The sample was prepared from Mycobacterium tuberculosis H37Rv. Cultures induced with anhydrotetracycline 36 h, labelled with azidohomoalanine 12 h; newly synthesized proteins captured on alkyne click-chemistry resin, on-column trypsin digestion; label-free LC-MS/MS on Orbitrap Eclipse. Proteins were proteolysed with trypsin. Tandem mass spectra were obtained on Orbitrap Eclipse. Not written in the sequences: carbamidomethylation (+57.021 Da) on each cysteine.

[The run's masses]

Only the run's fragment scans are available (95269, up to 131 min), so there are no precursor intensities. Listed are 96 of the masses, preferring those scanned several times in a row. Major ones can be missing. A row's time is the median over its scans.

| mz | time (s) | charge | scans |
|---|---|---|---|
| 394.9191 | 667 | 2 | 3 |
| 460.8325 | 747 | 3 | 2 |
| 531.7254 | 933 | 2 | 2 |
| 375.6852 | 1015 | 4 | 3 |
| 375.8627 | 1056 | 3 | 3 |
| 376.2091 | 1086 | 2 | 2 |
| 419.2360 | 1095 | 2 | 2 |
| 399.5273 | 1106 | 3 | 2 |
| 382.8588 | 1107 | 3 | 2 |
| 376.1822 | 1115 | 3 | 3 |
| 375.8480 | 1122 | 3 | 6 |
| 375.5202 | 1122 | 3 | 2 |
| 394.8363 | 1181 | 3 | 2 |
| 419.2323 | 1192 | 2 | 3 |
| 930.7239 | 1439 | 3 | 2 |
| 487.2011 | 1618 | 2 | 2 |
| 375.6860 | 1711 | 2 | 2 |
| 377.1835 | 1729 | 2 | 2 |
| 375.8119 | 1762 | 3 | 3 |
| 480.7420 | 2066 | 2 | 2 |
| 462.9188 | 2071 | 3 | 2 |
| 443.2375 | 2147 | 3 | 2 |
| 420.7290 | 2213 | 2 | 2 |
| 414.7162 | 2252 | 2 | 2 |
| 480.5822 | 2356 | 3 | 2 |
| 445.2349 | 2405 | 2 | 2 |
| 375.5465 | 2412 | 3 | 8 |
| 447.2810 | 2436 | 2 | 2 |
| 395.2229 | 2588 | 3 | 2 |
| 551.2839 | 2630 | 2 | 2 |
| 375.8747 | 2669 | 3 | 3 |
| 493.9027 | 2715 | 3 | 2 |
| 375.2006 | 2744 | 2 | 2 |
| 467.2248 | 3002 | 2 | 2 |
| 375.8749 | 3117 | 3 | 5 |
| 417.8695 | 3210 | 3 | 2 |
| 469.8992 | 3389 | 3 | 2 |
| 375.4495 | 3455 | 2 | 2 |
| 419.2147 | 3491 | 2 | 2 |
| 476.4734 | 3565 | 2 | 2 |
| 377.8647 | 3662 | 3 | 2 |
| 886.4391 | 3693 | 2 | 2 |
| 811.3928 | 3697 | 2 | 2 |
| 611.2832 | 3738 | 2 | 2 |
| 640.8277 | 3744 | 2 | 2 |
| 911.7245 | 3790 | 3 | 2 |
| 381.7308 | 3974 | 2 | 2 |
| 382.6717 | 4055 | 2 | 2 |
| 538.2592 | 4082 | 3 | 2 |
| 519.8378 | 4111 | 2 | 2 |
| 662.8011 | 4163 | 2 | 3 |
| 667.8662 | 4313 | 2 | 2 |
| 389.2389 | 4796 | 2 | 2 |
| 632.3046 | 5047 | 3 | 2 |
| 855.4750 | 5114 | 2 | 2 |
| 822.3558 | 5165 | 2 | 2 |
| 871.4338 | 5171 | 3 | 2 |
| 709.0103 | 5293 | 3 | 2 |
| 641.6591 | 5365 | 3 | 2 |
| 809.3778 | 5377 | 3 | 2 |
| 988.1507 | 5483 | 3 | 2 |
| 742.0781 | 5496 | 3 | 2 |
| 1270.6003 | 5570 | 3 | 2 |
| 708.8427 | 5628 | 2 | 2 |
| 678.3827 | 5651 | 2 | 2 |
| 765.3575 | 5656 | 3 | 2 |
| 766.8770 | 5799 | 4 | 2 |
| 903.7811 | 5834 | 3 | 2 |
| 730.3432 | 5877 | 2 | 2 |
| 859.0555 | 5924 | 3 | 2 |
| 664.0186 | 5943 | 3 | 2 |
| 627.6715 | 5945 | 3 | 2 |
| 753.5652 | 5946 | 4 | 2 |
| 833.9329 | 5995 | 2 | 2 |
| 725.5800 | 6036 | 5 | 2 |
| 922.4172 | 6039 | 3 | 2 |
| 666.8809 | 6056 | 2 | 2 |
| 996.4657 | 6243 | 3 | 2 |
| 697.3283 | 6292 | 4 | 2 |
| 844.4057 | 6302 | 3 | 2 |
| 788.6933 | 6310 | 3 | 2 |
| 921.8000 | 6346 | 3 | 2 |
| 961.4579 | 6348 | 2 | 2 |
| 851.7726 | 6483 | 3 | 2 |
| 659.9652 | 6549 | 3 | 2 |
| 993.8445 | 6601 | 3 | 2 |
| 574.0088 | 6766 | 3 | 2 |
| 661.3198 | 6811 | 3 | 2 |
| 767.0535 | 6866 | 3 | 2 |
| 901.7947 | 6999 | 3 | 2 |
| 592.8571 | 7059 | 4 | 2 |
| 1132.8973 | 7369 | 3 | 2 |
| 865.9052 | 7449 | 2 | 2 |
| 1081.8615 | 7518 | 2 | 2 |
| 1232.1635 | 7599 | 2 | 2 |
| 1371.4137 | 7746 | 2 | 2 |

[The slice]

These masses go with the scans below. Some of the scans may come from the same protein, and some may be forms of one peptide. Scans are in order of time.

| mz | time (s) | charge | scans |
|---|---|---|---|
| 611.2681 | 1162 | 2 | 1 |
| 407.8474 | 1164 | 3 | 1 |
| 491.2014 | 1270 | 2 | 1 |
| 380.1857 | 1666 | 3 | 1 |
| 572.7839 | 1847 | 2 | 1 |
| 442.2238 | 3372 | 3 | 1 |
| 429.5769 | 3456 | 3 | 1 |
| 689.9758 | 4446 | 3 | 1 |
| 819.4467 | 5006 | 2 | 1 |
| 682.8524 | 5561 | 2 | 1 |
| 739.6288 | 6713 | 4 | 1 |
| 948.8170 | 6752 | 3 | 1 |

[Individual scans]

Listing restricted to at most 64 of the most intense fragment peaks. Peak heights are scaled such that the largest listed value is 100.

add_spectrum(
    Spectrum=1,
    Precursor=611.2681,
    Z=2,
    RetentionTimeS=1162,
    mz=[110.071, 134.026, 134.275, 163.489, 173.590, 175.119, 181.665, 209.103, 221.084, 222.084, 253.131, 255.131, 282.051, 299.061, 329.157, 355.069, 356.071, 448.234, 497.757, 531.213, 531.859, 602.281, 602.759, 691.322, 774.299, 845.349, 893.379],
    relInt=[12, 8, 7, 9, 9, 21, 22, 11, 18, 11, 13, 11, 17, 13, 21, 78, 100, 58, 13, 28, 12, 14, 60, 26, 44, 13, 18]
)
First choice: RGDSDQDAMAR (confidence 0.99)
Ion assignments: {"y1+": 175.119, "y4+": 448.234, "y6+": 691.322, "y8+": 893.379, "b3+": 329.157, "b5+": 531.213, "b7+": 774.299, "b8+": 845.349, "p-NH3++": 602.759}

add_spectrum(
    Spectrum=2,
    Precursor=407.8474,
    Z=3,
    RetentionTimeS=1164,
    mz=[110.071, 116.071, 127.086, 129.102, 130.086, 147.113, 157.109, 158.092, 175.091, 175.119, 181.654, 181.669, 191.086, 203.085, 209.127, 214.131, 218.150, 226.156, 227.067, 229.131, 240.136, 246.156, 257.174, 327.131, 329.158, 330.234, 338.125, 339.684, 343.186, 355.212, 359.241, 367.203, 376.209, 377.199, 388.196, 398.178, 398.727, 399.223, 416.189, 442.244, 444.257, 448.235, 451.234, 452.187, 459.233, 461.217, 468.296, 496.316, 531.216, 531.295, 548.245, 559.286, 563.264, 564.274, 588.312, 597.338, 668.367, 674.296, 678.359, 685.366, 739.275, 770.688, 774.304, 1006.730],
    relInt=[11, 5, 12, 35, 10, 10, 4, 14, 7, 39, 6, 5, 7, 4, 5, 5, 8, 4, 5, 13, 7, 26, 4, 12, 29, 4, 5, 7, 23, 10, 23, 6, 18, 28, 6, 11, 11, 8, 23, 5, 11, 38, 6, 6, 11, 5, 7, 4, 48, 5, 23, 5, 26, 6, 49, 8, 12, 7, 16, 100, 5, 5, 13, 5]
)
The same neutral mass as scan 1, at another charge and at about the same time. Shared peaks include scan 1's b3+, b5+, b7+, y1+ and y4+.
First choice: RGDSDQDAMAR (confidence 0.99)
Ion assignments: {"y1+": 175.119, "y2+": 246.156, "y3+": 377.199, "y4+": 448.235, "y5+": 563.264, "b2+": 214.131, "b3+": 329.158, "b4+": 416.189, "b5+": 531.216, "b7+": 774.304, "y1-H2O+": 157.109, "y1-NH3+": 158.092, "y2-NH3+": 229.131, "y6-NH3+": 674.296, "b4-H2O+": 398.178, "a4+": 388.196}

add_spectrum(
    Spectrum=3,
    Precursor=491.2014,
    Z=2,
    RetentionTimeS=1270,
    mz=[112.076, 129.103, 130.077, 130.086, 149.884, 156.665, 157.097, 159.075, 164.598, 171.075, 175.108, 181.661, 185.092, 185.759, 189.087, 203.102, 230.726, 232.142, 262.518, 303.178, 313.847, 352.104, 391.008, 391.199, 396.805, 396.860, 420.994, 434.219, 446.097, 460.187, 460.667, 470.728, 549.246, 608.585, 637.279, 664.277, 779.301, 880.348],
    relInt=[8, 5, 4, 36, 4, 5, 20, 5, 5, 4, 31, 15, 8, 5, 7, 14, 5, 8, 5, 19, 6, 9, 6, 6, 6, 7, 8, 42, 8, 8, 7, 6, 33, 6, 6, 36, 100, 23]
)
First choice: TTDDDMAGR (confidence 0.99)
Ion assignments: {"y2+": 232.142, "y3+": 303.178, "y4+": 434.219, "y5+": 549.246, "y6+": 664.277, "y7+": 779.301, "y8+": 880.348, "b2+": 203.102, "b2-H2O+": 185.092, "a2+": 175.108}

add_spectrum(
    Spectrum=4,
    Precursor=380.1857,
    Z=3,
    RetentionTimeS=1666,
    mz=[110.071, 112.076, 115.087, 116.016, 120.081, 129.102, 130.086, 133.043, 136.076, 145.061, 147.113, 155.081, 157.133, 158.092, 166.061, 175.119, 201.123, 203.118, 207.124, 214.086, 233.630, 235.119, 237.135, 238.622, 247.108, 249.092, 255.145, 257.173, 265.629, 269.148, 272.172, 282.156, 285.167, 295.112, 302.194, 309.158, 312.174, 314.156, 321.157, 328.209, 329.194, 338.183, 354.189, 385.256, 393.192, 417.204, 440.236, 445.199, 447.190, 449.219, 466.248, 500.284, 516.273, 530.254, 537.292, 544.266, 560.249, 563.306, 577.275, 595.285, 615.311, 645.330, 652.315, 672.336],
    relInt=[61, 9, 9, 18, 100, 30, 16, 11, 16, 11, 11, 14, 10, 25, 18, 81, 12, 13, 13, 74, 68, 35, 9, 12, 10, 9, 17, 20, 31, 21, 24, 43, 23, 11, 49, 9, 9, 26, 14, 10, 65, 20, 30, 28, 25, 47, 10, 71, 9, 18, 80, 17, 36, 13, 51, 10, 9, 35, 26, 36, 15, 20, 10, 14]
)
First choice: RGACVEQYR (confidence 0.99)
Ion assignments: {"y1+": 175.119, "y2+": 338.183, "y4+": 595.285, "b3+": 285.167, "b4+": 445.199, "b5+": 544.266, "y1-NH3+": 158.092, "y2-NH3+": 321.157, "y3-NH3+": 449.219, "y4-H2O+": 577.275, "a3+": 257.173, "a4+": 417.204, "a5+": 516.273, "immonium C(cam)": 133.043, "immonium Y": 136.076}

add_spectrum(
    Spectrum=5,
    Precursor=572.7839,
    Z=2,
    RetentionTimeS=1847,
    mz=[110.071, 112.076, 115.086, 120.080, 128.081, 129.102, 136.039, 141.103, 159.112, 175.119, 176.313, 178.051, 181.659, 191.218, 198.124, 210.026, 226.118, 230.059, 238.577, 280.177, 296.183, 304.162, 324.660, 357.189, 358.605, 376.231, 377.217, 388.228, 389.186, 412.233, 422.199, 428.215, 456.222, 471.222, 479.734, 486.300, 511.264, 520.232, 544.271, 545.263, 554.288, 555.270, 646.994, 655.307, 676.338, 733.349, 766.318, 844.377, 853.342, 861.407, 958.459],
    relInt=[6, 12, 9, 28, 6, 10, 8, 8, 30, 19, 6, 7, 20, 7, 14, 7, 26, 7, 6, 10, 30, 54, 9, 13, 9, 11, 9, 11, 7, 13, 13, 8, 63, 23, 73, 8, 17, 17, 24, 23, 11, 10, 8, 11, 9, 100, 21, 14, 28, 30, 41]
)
First choice: SVPQGGVTDER (confidence 0.99)
Ion assignments: {"y1+": 175.119, "y2+": 304.162, "y4+": 520.232, "y7+": 733.349, "y8+": 861.407, "y9+": 958.459, "y9++": 479.734, "y8-NH3+": 844.377, "y8-H2O++": 422.199, "y9-NH3++": 471.222, "a2+": 159.112, "PQ-CO internal": 198.124, "PQ internal": 226.118}

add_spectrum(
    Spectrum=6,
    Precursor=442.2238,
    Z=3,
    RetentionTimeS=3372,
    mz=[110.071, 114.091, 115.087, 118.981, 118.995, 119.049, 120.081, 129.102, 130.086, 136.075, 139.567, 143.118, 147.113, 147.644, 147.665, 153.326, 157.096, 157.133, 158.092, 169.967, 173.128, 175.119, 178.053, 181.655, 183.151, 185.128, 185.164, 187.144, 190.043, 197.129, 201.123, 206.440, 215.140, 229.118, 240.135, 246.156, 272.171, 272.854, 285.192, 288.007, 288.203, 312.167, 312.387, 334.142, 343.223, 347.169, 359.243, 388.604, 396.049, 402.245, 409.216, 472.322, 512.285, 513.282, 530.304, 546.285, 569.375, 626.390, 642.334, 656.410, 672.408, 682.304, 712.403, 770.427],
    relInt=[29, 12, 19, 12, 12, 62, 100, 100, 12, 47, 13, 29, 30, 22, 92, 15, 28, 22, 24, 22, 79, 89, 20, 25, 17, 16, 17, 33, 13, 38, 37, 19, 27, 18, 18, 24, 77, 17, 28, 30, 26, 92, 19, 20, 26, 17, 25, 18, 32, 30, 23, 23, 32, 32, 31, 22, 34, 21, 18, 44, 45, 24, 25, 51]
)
First choice: no confident match

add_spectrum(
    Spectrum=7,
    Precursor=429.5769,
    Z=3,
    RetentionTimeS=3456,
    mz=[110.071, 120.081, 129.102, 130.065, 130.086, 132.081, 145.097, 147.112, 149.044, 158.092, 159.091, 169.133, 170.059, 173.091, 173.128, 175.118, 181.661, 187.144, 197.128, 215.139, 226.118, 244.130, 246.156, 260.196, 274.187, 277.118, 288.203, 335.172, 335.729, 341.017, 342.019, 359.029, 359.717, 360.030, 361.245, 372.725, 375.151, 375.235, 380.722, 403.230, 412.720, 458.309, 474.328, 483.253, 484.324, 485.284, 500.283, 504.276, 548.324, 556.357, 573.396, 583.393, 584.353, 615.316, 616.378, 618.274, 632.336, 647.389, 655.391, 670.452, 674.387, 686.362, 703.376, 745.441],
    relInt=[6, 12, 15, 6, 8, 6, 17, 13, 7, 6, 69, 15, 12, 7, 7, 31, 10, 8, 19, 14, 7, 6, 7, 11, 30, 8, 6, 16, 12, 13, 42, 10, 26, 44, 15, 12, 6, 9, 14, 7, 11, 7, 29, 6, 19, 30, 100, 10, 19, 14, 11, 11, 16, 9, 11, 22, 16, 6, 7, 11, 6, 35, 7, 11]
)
First choice: RTLNVAQELSR (confidence 0.90)
Ion assignments: {"y1+": 175.118, "y3+": 375.235, "y4+": 504.276, "y5+": 632.336, "y6+": 703.376, "b4+": 485.284, "b5+": 584.353, "b6+": 655.391, "y1-NH3+": 158.092, "y4-NH3++": 244.130, "y5-NH3+": 615.316, "a5+": 556.357}
Probably co-isolated: DKTGTDPVITLK, charge 3, m/z 429.91; its peaks: y1+ 147.112, y2+ 260.196, y3+ 361.245, y4+ 474.328, y5+ 573.396, b6+ 618.274, y6+ 670.452

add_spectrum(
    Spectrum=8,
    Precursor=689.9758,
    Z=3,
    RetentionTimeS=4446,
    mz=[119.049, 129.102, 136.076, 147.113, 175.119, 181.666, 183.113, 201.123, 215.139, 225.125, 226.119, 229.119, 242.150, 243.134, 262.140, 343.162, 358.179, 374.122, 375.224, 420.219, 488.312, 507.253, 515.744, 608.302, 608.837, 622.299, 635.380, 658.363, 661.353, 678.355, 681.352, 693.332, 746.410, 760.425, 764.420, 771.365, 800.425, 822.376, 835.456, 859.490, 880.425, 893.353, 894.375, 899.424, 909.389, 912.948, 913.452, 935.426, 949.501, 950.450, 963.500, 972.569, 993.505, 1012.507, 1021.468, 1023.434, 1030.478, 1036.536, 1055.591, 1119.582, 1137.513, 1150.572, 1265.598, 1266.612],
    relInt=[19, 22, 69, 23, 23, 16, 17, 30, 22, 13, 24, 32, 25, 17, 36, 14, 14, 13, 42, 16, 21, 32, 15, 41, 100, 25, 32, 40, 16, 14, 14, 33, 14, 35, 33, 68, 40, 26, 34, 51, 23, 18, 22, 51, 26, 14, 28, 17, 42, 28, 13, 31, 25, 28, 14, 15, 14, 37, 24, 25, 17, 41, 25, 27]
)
First choice: EDEYPSTAYLQYTSGSTR (confidence 0.99)
Ion assignments: {"y1+": 175.119, "y4+": 420.219, "y5+": 507.253, "y6+": 608.302, "y7+": 771.365, "y8+": 899.424, "y9+": 1012.507, "b3+": 374.122, "b8+": 893.353, "immonium Y": 136.076}
Probably co-isolated: LDNSNAEFILDK, charge 2, m/z 689.85; its peaks: y1+ 147.113, b2+ 229.119, y2+ 262.140, b3+ 343.162, y3+ 375.224, y4+ 488.312, y5+ 635.380, y6+ 764.420, y7+ 835.456, y8+ 949.501, y9+ 1036.536, y10+ 1150.572, y11+ 1265.598

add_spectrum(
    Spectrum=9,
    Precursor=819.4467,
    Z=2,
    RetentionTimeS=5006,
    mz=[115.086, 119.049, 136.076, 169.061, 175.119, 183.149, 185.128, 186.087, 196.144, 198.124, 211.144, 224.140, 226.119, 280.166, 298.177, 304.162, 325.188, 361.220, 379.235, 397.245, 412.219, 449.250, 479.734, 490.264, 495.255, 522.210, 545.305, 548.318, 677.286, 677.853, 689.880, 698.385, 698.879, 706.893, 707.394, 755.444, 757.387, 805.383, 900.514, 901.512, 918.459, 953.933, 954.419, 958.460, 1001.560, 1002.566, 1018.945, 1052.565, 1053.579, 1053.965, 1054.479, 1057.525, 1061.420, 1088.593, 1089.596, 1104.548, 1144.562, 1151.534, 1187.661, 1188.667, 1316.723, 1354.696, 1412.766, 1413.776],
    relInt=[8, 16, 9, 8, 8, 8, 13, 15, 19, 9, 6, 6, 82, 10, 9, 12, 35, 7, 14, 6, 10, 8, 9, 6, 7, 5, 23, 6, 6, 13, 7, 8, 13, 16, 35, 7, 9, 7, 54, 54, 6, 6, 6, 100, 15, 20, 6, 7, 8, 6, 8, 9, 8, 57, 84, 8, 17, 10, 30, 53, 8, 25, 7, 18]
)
Against scan 5, this peptide measures about 493.33 Da heavier. Recurring here: that scan's y1+, y2+, y9+ and y9++.
First choice: IAVPLSVPQGGVTDER (confidence 0.90)
Ion assignments: {"y1+": 175.119, "y2+": 304.162, "y9+": 958.460, "y9++": 479.734, "y10+": 1057.525, "y11+": 1144.562, "y13+": 1354.696, "y13++": 677.853, "b2+": 185.128, "b11-NH3+": 1002.566, "b14-H2O+": 1316.723, "PLS-H2O internal": 280.166, "PLS internal": 298.177, "VPQ internal": 325.188, "VPLS internal": 397.245, "SVPQ internal": 412.219}
Probably co-isolated: GQYAETEEEADQWLKDNDSAR, charge 3, m/z 819.03; its peaks: b2+ 186.087, y6+ 677.286, y7+ 805.383, y8+ 918.459, y9+ 1104.548

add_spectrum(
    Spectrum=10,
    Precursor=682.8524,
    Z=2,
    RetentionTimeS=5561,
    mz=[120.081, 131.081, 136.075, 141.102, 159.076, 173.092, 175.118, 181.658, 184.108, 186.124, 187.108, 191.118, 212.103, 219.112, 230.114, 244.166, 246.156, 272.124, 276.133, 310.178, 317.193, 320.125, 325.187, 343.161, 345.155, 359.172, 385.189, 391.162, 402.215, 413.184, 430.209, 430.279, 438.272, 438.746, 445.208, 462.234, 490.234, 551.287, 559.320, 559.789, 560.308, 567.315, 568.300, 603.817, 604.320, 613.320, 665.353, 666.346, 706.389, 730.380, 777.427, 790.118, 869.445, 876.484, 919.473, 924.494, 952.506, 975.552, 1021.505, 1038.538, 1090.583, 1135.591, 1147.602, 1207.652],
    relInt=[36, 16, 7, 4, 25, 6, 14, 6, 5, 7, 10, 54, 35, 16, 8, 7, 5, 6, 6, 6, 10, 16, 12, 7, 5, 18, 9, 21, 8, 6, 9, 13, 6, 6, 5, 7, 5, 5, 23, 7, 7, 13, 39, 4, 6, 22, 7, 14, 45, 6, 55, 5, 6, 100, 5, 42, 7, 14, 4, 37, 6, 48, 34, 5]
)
First choice: SAAPNFAFELAAR (confidence 0.99)
Ion assignments: {"y1+": 175.118, "y2+": 246.156, "y3+": 317.193, "y4+": 430.279, "y5+": 559.320, "y6+": 706.389, "y7+": 777.427, "y8+": 924.494, "y9+": 1038.538, "y10+": 1135.591, "y10++": 568.300, "y11++": 603.817, "b2+": 159.076, "b3+": 230.114, "y9-NH3+": 1021.505, "y10-NH3++": 559.789, "b3-H2O+": 212.103, "a2+": 131.081, "FA-CO internal": 191.118, "FA internal": 219.112, "PNF internal": 359.172, "APNF internal": 430.209, "immonium F": 120.081}

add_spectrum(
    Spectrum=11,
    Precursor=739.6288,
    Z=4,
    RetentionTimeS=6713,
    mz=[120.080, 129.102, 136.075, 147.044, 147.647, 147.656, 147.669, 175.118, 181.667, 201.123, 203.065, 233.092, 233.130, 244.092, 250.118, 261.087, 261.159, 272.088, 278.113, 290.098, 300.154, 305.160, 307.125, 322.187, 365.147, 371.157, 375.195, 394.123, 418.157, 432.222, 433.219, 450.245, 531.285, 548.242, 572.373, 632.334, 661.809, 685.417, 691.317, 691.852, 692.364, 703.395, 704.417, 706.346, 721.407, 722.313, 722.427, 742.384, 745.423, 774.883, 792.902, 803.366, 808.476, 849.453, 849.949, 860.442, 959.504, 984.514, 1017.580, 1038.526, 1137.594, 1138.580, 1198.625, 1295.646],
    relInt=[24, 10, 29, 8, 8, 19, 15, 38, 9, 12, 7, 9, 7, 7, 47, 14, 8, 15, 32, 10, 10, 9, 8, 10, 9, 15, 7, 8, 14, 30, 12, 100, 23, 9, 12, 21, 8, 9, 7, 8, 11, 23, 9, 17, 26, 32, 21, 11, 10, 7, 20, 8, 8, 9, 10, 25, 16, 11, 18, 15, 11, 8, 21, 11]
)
First choice: SDSVLSDSSPVAILTTSSAVDDVVQHVAR (confidence 0.90)
Ion assignments: {"y1+": 175.118, "y7+": 808.476, "y9+": 1038.526, "y10+": 1137.594, "y12+": 1295.646, "y13++": 691.852, "y14++": 742.384, "y15++": 792.902, "y16++": 849.453, "b2+": 203.065, "b3+": 290.098, "y4-NH3++": 233.130, "b3-H2O+": 272.088, "b4-H2O+": 371.157, "y16++ M+1": 849.949}

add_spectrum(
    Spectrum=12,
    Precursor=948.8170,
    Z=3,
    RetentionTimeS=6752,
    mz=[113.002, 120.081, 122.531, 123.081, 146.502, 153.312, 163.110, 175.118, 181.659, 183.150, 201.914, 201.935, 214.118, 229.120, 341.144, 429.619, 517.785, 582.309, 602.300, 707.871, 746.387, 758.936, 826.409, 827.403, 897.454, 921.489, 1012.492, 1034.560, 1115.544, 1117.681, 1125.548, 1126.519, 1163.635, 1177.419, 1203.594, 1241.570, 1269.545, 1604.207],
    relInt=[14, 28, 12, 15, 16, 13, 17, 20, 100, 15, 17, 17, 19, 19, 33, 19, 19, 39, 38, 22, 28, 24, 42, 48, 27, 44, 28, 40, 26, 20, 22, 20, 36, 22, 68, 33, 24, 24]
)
First choice: no confident match

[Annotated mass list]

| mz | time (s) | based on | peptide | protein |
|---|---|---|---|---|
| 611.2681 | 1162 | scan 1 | RGDSDQDAMAR | fadD28 |
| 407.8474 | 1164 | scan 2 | RGDSDQDAMAR | fadD28 |
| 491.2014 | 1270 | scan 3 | TTDDDMAGR | fadD28 |
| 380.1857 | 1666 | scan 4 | RGACVEQYR | fadD28 |
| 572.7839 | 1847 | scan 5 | SVPQGGVTDER | fadD28 |
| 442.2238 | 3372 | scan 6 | unknown | - |
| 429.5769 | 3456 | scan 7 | RTLNVAQELSR | fadD28 |
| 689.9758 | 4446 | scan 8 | EDEYPSTAYLQYTSGSTR | fadD28 |
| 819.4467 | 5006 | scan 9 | IAVPLSVPQGGVTDER | fadD28 |
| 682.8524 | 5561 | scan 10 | SAAPNFAFELAAR | fadD28 |
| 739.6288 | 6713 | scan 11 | SDSVLSDSSPVAILTTSSAVDDVVQHVAR | fadD28 |
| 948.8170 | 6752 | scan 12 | unknown | - |

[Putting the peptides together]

- Scans 1, 2, 3, 4, 5, 7, 8, 9, 10 and 11: 9 peptides of Long-chain-fatty-acid--AMP ligase FadD28 (fadD28, P9WQ59). These scans cover residues 47-57, 88-132, 159-176, 266-278, 280-288, 512-522 and 563-571 of its 580 residues.